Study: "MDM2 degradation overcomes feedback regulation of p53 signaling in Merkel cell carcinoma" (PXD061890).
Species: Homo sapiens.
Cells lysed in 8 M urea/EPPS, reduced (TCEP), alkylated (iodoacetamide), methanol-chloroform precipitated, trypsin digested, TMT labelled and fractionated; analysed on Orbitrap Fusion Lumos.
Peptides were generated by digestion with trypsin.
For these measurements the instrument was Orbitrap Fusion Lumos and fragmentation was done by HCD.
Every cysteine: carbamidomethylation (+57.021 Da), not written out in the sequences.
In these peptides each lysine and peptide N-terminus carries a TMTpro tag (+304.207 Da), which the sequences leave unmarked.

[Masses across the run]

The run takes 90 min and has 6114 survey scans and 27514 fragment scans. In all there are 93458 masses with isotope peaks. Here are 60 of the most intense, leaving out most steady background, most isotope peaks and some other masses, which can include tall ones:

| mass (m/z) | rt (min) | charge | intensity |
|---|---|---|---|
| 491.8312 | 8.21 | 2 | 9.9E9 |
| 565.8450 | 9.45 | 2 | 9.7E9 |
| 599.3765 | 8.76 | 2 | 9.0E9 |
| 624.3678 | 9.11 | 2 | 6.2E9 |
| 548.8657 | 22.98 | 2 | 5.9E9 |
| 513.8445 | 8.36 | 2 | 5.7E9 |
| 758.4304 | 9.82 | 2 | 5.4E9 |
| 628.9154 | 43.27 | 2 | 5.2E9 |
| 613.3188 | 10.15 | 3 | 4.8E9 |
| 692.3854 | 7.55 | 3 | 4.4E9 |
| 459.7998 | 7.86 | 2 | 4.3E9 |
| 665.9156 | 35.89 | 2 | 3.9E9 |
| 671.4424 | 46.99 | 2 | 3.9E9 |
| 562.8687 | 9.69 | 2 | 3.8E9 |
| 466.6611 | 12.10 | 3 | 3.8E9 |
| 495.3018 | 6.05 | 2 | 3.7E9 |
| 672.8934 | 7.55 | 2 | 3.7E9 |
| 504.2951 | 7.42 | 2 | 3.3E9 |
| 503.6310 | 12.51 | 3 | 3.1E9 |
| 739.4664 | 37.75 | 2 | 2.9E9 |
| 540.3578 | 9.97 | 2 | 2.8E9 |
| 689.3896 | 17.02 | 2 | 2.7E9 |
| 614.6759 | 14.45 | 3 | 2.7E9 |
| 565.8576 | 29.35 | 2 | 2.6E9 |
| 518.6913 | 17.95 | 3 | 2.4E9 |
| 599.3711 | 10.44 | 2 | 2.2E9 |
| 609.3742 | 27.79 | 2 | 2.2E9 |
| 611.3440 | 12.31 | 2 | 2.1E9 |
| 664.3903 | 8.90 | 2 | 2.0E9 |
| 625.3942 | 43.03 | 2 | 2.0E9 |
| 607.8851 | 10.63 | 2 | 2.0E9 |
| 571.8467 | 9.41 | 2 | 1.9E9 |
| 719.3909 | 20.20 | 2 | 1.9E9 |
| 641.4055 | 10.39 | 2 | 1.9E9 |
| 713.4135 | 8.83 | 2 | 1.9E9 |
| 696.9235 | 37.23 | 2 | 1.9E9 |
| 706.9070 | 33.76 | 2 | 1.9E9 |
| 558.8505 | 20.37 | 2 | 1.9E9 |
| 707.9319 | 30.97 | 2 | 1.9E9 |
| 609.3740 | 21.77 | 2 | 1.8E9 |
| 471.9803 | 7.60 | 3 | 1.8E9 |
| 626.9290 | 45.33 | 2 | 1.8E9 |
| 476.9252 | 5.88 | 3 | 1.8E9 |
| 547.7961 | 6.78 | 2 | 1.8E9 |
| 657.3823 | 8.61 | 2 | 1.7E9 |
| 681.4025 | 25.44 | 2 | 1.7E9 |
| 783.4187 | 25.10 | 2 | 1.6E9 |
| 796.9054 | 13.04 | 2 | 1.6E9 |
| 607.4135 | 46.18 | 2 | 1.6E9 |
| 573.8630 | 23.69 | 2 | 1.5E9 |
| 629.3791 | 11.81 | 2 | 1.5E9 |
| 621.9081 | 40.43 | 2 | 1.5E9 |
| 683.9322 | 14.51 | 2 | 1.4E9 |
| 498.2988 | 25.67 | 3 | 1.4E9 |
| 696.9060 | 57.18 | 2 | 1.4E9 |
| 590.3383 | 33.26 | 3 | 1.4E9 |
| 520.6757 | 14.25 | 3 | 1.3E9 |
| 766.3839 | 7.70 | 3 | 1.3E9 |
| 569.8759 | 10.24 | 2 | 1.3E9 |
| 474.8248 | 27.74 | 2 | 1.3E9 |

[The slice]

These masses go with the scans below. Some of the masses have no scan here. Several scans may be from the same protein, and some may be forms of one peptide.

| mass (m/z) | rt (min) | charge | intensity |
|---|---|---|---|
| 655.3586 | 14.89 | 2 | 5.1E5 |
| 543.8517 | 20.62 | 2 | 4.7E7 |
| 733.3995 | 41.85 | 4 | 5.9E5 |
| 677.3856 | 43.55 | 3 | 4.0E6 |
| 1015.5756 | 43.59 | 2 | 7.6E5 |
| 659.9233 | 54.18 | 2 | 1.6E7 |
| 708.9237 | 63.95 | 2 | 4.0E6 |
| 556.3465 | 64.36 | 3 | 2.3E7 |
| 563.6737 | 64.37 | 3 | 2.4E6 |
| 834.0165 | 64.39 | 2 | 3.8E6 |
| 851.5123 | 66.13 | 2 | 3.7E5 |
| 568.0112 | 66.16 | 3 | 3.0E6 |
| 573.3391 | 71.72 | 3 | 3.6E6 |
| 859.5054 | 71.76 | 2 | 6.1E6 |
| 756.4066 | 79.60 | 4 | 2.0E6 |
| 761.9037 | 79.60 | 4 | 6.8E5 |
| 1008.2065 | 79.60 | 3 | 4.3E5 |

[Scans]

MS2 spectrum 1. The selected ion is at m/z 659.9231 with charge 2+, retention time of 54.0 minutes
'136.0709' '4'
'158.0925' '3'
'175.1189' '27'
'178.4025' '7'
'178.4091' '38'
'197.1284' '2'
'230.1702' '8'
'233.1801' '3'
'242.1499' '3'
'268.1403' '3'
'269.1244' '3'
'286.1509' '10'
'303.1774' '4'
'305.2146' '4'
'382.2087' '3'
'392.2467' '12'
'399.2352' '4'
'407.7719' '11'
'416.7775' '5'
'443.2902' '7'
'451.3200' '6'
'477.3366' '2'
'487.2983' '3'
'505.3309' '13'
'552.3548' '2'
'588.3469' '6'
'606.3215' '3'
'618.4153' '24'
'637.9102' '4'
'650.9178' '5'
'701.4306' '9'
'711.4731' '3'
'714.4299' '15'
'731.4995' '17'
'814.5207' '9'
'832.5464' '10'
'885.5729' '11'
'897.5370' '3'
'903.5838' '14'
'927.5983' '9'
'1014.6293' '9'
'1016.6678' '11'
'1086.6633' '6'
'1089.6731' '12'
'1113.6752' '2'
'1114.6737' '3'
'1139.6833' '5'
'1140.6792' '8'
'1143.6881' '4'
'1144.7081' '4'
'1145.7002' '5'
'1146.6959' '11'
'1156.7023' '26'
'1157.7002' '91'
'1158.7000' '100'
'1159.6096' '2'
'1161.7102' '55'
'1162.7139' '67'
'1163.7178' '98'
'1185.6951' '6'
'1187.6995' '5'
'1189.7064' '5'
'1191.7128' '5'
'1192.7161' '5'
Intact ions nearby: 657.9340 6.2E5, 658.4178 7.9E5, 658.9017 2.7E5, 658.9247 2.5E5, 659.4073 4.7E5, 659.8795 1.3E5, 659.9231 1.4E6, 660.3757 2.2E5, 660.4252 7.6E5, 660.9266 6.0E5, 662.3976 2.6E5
Peak assignments:
y1-NH3: 158.09
y1: 175.12
y2-NH3: 286.15
y2: 303.18
tag ion: 305.21
b1: 392.25
y3-NH3: 399.24
a2: 477.34
y4: 487.30
b2: 505.33
y5: 588.35
b3: 618.42
prec-H2O++: 650.92
y6: 701.43
b4: 731.50
y7: 814.52
b5: 832.55
b6-H2O: 885.57
b6: 903.58
y8: 927.60
b7: 1016.67
Possible identities:
1. SLILTALQR - 0.99

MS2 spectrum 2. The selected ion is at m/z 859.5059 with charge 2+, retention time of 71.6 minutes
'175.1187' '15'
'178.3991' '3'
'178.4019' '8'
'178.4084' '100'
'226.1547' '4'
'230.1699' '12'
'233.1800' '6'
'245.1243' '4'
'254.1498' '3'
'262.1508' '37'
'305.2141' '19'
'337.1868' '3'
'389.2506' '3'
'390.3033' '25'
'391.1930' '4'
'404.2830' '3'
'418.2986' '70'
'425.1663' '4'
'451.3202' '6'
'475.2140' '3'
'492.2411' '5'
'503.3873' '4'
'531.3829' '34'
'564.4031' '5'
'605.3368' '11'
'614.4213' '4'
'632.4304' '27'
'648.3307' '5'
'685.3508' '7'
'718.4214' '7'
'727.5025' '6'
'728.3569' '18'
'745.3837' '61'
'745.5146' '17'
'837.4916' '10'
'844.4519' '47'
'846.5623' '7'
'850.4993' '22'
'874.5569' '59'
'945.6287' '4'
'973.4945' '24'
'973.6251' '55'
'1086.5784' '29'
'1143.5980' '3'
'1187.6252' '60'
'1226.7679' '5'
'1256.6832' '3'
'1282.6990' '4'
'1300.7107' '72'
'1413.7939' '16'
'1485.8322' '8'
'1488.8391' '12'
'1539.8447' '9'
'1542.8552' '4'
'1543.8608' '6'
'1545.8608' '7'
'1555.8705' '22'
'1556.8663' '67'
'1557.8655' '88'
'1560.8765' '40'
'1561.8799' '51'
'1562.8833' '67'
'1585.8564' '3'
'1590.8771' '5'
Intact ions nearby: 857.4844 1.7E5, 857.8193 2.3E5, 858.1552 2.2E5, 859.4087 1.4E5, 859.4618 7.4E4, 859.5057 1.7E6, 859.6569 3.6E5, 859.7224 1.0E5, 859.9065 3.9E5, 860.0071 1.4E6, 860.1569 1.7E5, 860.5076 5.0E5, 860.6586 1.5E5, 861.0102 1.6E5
Peak assignments:
y1: 175.12
y2-NH3: 245.12
internal VPG: 254.15
y2: 262.15
tag ion: 305.21
a1: 390.30
y3: 391.19
b1: 418.30
y4-NH3: 475.21
y4: 492.24
a2: 503.39
b2: 531.38
b3-H2O: 614.42
b3: 632.43
y6: 648.33
b4-H2O: 727.50
y7-NH3: 728.36
y7: 745.38
b4: 745.51
y8: 844.45
a5: 846.56
prec-H2O++: 850.50
b5: 874.56
a6: 945.63
y9: 973.49
b6: 973.63
y10: 1086.58
y11: 1187.63
b9: 1226.77
y12-H2O: 1282.70
y12: 1300.71
Possible identities:
1. LLTLEVPGVTESR - 0.99

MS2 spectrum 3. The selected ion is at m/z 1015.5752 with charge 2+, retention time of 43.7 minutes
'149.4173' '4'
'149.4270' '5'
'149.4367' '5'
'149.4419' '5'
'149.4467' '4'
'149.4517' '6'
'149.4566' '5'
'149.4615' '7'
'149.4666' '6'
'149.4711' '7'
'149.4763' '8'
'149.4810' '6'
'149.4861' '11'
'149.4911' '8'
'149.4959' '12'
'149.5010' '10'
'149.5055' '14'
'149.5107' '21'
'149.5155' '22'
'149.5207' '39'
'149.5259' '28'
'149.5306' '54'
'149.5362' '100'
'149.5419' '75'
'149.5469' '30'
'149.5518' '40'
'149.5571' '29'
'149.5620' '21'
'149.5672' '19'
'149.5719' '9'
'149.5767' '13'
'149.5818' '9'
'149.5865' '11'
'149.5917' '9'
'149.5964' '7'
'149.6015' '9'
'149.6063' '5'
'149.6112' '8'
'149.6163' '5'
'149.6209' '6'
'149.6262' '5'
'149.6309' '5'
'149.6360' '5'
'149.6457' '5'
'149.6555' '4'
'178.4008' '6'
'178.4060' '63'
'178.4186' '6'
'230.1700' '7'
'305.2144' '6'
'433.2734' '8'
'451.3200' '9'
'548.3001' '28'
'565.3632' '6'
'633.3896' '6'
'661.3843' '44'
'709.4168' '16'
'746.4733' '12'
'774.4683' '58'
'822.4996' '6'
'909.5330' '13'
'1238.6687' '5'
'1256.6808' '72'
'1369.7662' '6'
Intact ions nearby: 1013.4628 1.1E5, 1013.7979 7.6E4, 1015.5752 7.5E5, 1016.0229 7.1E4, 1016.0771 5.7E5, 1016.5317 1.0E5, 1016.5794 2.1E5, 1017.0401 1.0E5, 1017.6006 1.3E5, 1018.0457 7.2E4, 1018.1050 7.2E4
Peak assignments:
tag ion: 305.21
b1: 433.27
y1: 451.32
b2: 548.30
y2: 565.36
a3: 633.39
b3: 661.38
y4: 709.42
a4: 746.47
b4: 774.47
y5: 822.50
y6: 909.53
y9-H2O: 1238.67
y9: 1256.68
y10: 1369.77
Possible identities:
1. QDLIPSYSLGSNK - 0.99

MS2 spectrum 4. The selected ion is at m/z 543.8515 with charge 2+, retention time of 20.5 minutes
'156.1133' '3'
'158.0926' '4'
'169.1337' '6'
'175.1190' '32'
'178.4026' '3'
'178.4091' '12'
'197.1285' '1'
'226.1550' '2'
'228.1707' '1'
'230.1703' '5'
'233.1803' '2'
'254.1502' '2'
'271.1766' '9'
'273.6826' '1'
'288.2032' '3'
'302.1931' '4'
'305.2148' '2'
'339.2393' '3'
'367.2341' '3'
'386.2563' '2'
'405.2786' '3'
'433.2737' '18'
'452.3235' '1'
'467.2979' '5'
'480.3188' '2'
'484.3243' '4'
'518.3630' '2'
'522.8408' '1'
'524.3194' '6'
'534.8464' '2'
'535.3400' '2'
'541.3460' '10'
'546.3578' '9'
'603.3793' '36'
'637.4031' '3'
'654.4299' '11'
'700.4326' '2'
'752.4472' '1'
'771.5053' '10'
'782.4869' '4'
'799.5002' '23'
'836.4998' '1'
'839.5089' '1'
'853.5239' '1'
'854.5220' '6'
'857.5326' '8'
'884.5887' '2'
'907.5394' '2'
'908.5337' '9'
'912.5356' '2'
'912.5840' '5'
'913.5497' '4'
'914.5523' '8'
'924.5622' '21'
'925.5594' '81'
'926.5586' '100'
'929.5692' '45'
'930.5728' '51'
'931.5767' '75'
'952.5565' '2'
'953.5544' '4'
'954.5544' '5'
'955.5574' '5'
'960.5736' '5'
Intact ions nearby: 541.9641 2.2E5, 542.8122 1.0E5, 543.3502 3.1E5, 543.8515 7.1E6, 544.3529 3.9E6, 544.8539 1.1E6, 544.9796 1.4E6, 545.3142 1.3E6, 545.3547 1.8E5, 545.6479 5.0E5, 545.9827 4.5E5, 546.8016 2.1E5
Peak assignments:
y1-NH3: 158.09
y1: 175.12
internal GPV: 254.15
y5++: 271.18
y2: 288.20
tag ion: 305.21
internal LGPV: 367.23
a1: 405.28
b1: 433.27
y4-NH3: 467.30
y4: 484.32
a2: 518.36
y5-NH3: 524.32
prec-H2O++: 534.85
prec-NH3++: 535.34
y5: 541.35
b2: 546.36
b3: 603.38
y6-NH3: 637.40
y6: 654.43
b4: 700.43
a5: 771.51
b5: 799.50
a6: 884.59
b6: 912.58
Possible identities:
1. QLGPVLR - 0.99

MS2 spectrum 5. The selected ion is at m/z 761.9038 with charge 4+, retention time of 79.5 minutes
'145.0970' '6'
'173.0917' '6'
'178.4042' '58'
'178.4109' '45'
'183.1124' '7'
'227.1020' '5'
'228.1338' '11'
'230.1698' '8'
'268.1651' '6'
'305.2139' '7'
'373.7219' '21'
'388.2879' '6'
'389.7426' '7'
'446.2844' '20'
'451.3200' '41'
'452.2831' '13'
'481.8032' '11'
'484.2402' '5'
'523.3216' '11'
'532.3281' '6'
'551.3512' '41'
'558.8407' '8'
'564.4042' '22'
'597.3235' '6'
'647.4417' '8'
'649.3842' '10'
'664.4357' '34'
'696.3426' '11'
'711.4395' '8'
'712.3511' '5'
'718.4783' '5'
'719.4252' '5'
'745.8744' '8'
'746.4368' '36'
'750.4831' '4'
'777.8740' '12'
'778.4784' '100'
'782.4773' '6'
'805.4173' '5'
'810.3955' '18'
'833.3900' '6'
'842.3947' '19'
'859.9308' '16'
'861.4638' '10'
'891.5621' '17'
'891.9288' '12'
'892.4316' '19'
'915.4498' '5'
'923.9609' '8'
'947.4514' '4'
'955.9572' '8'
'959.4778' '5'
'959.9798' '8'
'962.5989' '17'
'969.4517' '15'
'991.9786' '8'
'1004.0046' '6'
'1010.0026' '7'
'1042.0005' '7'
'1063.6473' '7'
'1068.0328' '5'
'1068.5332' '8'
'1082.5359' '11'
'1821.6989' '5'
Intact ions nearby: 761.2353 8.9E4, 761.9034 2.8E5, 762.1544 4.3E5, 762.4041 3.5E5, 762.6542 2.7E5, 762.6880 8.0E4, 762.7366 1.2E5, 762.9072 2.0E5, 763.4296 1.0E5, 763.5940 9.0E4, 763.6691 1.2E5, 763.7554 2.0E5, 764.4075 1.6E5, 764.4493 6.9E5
Peak assignments:
internal AT-CO: 145.10
internal AT: 173.09
internal LN: 228.13
tag ion: 305.21
y1: 451.32
b1: 452.28
b2: 551.35
y2: 564.40
y3-CH4SO: 647.44
b3: 664.44
y9++: 696.34
y3: 711.44
y4-CH4SO: 718.48
y10-CH4SO++: 745.87
a4: 750.48
y10++: 777.87
b4: 778.48
y4: 782.48
y11-CH4SO++: 810.40
y11-H2O++: 833.39
y11++: 842.39
y12-CH4SO++: 859.93
b5: 891.56
y12++: 891.93
y12++ M+1: 892.43
y13-CH4SO++: 923.96
y13-NH3++: 947.45
y13++: 955.96
b6: 962.60
y15-CH4SO++: 1010.00
y15++: 1042.00
b7: 1063.65
Possible identities:
1. FVLNLATAQVEYSEDQQAM[Oxidation]LK with a sodium ion in place of a proton (+21.982 Da) (unlocalised) - 0.90

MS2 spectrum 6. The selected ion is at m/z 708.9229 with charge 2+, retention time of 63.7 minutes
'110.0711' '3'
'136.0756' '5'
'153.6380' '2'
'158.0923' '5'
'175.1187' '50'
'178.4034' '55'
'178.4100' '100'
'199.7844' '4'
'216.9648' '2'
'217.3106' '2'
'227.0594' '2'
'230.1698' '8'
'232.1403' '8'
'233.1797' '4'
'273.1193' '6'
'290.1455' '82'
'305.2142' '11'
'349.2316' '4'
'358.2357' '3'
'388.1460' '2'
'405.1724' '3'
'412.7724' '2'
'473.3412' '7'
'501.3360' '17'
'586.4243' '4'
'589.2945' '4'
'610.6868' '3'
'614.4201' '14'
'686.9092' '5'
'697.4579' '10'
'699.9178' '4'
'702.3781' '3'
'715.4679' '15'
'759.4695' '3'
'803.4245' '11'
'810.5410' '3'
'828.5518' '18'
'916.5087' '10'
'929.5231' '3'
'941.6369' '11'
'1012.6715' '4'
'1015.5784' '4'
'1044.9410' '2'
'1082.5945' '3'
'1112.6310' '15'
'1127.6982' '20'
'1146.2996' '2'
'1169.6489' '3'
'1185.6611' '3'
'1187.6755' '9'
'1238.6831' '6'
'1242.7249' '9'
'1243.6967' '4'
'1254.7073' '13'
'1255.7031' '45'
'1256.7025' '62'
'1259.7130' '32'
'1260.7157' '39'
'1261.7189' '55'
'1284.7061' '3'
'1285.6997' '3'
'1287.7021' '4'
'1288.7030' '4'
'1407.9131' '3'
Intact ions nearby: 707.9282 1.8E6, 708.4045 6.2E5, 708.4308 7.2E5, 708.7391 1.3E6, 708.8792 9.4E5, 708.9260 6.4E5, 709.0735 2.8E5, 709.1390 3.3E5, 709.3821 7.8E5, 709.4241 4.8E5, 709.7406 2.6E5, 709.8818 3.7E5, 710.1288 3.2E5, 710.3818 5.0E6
Peak assignments:
y1-NH3: 158.09
y1: 175.12
y2-NH3: 273.12
y2: 290.15
tag ion: 305.21
y3-NH3: 388.15
y3: 405.17
a2: 473.34
b2: 501.34
a3: 586.42
y5: 589.29
b3: 614.42
b4-H2O: 697.46
prec-H2O++: 699.92
y6: 702.38
b4: 715.47
y7: 803.42
b5-H2O: 810.54
b5: 828.55
y8: 916.51
b6: 941.64
b7: 1012.67
y9: 1015.58
b8: 1127.70
b9: 1242.72
Possible identities:
1. PVLTLLADDR - 0.99

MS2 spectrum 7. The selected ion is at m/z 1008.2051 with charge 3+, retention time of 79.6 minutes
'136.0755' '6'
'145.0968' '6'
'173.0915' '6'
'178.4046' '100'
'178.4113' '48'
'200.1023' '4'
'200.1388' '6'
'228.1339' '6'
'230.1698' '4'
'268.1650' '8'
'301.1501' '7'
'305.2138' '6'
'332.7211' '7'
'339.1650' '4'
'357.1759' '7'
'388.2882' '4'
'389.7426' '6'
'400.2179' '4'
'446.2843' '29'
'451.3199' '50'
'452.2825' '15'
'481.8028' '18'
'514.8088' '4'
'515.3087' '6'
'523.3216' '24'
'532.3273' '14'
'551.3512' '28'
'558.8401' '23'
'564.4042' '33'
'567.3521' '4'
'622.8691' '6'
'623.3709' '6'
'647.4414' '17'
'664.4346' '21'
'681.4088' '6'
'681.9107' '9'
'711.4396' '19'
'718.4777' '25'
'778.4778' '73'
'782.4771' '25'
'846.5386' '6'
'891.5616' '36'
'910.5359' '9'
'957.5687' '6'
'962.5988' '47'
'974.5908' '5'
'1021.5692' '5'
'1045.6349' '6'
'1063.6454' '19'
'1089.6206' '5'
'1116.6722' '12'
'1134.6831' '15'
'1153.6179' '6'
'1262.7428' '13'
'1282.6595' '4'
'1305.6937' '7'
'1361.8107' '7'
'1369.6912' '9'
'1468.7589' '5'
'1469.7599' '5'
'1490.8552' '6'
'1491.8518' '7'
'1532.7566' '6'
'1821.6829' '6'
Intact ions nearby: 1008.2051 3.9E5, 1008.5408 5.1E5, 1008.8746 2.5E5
Compared with scan 5, the neutral mass is about 21.99 Da lighter. Shared peaks include that scan's b4, b5, b6, b7, y1, y2, y3 and y4.
Peak assignments:
immonium Y: 136.08
internal AT-CO: 145.10
internal AT: 173.09
internal AQ: 200.10
internal LN-CO: 200.14
internal LN: 228.13
internal TAQ: 301.15
tag ion: 305.21
internal QVE-H2O: 339.17
internal QVE: 357.18
internal NLAT: 400.22
y1: 451.32
b1: 452.28
b2: 551.35
y2: 564.40
y3-CH4SO: 647.44
b3: 664.43
y3: 711.44
y4-CH4SO: 718.48
b4: 778.48
y4: 782.48
y5-CH4SO: 846.54
b5: 891.56
y5: 910.54
b6: 962.60
y6-CH4SO: 974.59
y6-NH3: 1021.57
b7-H2O: 1045.63
b7: 1063.65
y7-CH4SO: 1089.62
b8-H2O: 1116.67
b8: 1134.68
y7: 1153.62
b9: 1262.74
y8: 1282.66
y9-CH4SO: 1305.69
b10: 1361.81
y9: 1369.69
y10-CH4SO: 1468.76
y10-CH4SO M+1: 1469.76
b11: 1490.86
b11 M+1: 1491.85
y10: 1532.76
Possible identities:
1. FVLNLATAQVEYSEDQQAM[Oxidation]LK - 0.99

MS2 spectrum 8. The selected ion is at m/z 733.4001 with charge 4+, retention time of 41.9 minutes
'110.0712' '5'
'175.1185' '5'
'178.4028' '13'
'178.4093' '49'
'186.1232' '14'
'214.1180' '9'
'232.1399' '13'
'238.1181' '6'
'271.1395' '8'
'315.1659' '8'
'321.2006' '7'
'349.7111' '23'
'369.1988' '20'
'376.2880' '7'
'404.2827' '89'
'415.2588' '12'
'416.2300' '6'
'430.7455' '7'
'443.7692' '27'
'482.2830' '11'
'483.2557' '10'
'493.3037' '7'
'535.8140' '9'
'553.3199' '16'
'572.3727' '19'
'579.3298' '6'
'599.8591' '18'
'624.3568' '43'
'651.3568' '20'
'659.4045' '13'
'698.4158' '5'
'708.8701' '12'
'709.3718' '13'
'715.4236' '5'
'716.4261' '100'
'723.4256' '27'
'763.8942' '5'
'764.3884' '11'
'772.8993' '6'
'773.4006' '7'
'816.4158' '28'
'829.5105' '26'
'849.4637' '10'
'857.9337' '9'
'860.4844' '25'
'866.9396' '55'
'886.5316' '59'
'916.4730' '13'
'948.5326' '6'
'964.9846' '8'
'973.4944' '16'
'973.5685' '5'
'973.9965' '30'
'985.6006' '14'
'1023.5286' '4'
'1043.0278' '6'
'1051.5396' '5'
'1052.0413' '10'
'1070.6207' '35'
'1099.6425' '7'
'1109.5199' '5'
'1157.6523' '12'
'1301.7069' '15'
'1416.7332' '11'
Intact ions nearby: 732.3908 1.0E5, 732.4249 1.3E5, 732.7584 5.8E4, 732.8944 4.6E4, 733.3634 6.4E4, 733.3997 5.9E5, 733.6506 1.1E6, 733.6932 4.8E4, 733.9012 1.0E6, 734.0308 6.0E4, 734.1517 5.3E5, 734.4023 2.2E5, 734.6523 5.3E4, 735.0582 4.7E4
Peak assignments:
immonium H: 110.07
y1: 175.12
internal VN-CO: 186.12
internal VN: 214.12
y2: 232.14
internal GVN: 271.14
internal NVT: 315.17
y3: 369.20
a1: 376.29
b1: 404.28
y8++: 430.75
y4: 482.28
internal PASGLG: 483.26
y10++: 535.81
y5: 553.32
b3: 572.37
y11++: 579.33
y6: 624.36
y13++: 651.36
b4: 659.40
b5-H2O: 698.42
y14++: 708.87
y14++ M+1: 709.37
b5: 716.43
y7: 723.43
y15-H2O++: 763.89
y15-NH3++: 764.39
y15++: 772.90
y15++ M+1: 773.40
y16++: 816.42
b6: 829.51
y17-H2O++: 857.93
y8: 860.48
y17++: 866.94
b7: 886.53
y18++: 916.47
y19-NH3++: 964.98
y19++: 973.49
y9: 973.57
y19++ M+1: 974.00
b8: 985.60
y21-NH3++: 1043.03
y21++: 1051.54
y21++ M+1: 1052.04
y10: 1070.62
b9: 1099.64
y11: 1157.65
y13: 1301.71
y14: 1416.73
Possible identities:
1. VPASGLGVNVTSQDGSSPLHVAALHGR - 0.99

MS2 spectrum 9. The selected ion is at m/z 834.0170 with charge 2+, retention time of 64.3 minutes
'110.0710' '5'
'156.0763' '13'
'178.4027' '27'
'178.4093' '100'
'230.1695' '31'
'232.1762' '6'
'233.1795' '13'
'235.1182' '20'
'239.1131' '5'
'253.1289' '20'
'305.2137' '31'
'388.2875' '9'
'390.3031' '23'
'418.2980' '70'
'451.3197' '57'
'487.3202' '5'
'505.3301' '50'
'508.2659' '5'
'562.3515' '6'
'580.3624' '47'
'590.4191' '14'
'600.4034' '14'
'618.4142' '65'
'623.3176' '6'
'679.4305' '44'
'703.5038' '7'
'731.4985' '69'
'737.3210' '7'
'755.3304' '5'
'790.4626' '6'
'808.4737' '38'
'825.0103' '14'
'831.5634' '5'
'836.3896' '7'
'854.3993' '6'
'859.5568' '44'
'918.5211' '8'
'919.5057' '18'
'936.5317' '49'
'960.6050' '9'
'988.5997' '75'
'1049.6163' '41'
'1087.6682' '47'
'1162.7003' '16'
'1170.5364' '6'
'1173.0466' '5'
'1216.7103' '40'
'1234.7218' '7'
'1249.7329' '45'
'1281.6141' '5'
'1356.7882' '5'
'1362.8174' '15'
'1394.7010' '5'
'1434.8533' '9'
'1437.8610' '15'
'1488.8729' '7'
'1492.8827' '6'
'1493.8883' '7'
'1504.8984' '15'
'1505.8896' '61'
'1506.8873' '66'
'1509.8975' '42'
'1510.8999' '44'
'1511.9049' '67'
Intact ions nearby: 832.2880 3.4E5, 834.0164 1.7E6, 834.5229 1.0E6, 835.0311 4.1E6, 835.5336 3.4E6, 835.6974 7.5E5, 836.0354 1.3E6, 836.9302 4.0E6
Peak assignments:
tag ion: 305.21
a1: 390.30
b1: 418.30
y1: 451.32
b2-H2O: 487.32
b2: 505.33
y2-H2O: 562.35
y2: 580.36
a3: 590.42
b3-H2O: 600.40
b3: 618.41
y3: 679.43
a4: 703.50
b4: 731.50
y4-H2O: 790.46
y4: 808.47
prec-H2O++: 825.01
a5: 831.56
b5: 859.56
y5-H2O: 918.52
y5-NH3: 919.51
y5: 936.53
a6: 960.61
b6: 988.60
y6: 1049.62
b7: 1087.67
y7: 1162.70
b8: 1216.71
y8: 1249.73
Possible identities:
1. LSLLQEVEK - 0.99

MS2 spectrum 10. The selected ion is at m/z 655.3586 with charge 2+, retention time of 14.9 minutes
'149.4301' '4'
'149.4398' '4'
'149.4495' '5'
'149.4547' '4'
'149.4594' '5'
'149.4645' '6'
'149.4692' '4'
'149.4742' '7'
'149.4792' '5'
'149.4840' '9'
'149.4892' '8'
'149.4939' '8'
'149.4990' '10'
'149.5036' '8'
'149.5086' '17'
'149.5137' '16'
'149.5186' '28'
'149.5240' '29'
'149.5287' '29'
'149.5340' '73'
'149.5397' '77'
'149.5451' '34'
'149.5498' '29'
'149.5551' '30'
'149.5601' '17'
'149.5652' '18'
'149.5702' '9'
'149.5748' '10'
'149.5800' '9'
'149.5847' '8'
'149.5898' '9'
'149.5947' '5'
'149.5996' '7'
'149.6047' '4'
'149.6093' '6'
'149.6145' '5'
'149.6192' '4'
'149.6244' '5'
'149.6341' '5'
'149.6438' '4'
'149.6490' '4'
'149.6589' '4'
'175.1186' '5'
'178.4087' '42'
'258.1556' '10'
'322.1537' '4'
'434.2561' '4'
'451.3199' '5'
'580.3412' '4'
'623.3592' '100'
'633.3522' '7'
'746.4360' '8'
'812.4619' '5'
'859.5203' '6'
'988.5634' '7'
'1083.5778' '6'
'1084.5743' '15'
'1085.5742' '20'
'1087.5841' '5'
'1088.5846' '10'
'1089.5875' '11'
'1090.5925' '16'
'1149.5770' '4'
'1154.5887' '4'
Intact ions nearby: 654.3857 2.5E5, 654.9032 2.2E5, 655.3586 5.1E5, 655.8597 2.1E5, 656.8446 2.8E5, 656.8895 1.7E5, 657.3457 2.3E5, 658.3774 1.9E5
Peak assignments:
y1: 175.12
y2-CH4SO: 258.16
y2: 322.15
b1: 434.26
prec-CH4SO++: 623.36
b3: 633.35
b4: 746.44
y7-CH4SO: 812.46
b5: 859.52
b6: 988.56
Possible identities:
1. EAQLLEM[Oxidation]R - 0.90

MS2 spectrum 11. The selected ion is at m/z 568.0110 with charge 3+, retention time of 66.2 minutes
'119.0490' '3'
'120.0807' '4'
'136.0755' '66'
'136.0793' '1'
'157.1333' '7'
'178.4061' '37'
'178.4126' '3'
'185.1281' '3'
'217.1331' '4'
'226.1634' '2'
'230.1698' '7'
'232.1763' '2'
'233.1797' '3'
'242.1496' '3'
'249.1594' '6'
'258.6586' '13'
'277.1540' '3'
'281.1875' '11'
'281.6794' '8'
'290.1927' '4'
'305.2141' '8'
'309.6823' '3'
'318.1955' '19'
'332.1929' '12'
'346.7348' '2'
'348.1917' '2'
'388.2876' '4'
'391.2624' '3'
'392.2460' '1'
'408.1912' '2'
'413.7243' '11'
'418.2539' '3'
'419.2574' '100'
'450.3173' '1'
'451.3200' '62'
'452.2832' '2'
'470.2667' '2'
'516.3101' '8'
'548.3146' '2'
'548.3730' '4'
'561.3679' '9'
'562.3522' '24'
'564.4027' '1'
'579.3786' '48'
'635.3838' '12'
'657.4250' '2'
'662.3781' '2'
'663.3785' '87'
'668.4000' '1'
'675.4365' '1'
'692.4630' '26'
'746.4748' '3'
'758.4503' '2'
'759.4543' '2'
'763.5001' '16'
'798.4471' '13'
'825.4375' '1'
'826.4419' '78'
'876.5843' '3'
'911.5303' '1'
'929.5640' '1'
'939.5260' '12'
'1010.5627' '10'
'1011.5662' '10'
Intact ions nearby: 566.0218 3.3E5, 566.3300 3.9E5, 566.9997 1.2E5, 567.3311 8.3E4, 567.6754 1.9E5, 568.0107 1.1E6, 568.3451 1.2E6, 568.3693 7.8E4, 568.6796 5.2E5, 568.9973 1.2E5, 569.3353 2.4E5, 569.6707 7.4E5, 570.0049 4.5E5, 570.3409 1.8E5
Peak assignments:
immonium F: 120.08
immonium Y: 136.08
internal LA-CO: 157.13
internal LA: 185.13
y1++: 226.16
internal LQ: 242.15
internal YL-CO: 249.16
internal YL: 277.15
y2-NH3++: 281.68
y2++: 290.19
tag ion: 305.21
y3++: 346.73
internal YLA: 348.19
a1: 391.26
internal PFY: 408.19
b1: 419.26
y1: 451.32
b2: 516.31
y2-H2O: 561.37
y2-NH3: 562.35
y2: 579.38
a3: 635.38
b3: 663.38
y3-NH3: 675.44
y3: 692.46
y4-NH3: 746.47
y4: 763.50
a4: 798.45
b4: 826.44
y5: 876.58
a5: 911.53
b5: 939.53
b6: 1010.56
b6 M+1: 1011.57
Possible identities:
1. NPFYLALQK - 0.99

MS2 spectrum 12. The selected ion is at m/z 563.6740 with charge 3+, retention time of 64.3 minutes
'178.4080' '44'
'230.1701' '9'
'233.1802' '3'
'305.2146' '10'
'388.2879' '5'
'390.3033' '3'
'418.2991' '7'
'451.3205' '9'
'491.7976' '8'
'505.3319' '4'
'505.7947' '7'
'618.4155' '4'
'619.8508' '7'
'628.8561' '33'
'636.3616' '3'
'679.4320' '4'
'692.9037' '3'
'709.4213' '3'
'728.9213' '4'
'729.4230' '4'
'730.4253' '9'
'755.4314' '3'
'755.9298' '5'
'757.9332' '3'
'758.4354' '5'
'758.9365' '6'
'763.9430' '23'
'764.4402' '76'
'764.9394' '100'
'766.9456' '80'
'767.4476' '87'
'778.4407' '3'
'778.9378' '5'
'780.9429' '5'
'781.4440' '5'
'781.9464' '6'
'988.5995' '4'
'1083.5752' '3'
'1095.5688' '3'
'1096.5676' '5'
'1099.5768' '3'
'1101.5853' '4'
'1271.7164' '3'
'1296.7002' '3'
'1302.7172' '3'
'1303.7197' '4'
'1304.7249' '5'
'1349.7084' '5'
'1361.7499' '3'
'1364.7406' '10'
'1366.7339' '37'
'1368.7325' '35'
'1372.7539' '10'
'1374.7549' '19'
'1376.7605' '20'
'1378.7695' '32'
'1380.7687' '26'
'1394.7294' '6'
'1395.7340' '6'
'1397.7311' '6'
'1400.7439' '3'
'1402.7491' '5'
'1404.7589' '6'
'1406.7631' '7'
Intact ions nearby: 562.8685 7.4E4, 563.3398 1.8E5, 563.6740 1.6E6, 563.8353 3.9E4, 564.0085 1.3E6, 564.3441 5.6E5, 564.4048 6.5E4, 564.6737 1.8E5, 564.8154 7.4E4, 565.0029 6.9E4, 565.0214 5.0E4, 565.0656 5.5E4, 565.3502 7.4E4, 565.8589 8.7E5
Peak assignments: no assignments
Possible identities: not identified

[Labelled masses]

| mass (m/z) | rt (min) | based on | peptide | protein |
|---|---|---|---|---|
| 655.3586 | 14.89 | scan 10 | EAQLLEM[Oxidation]R | KIF13B |
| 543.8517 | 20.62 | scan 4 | QLGPVLR | MOV10 |
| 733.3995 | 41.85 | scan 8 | VPASGLGVNVTSQDGSSPLHVAALHGR | ANKRD27 |
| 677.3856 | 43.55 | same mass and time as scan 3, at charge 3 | QDLIPSYSLGSNK | KIF13B |
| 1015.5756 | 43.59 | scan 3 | QDLIPSYSLGSNK | KIF13B |
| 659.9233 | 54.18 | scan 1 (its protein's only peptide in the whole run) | SLILTALQR | IPO4 (rests on one peptide) |
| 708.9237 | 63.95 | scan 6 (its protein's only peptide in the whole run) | PVLTLLADDR | FBXW9 (rests on one peptide) |
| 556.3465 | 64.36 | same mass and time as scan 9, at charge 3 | LSLLQEVEK | KIF1A |
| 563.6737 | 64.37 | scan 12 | no label | - |
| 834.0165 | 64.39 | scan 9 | LSLLQEVEK | KIF1A |
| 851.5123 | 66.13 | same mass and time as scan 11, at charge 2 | NPFYLALQK | ANKRD27 |
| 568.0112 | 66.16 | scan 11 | NPFYLALQK | ANKRD27 |
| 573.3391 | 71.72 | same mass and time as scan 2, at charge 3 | LLTLEVPGVTESR | MOV10 |
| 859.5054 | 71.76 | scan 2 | LLTLEVPGVTESR | MOV10 |
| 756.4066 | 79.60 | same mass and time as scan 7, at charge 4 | FVLNLATAQVEYSEDQQAM[Oxidation]LK | KIF1A |
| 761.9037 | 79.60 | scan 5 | FVLNLATAQVEYSEDQQAM[Oxidation]LK plus a sodium ion in place of a proton (+21.982 Da), site not determined | KIF1A |
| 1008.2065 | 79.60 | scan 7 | FVLNLATAQVEYSEDQQAM[Oxidation]LK | KIF1A |

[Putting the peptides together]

- Scans 2 and 4: 2 peptides of Helicase MOV-10 (MOV10, Q9HCE1). These scans cover residues 376-388 and 683-689 of its 1003 residues.
- Scans 3 and 10: 2 peptides of Kinesin-like protein KIF13B (KIF13B, Q9NQT8). These scans cover residues 1127-1134 and 1393-1405 of its 1826 residues.
- Scans 5, 7 and 9: 2 peptides of Kinesin-like protein KIF1A (KIF1A, Q12756). These scans cover residues 1382-1390 and 1617-1637 of its 1690 residues.
- Scans 8 and 11: 2 peptides of Ankyrin repeat domain-containing protein 27 (ANKRD27, Q96NW4). These scans cover residues 11-19 and 730-756 of its 1050 residues.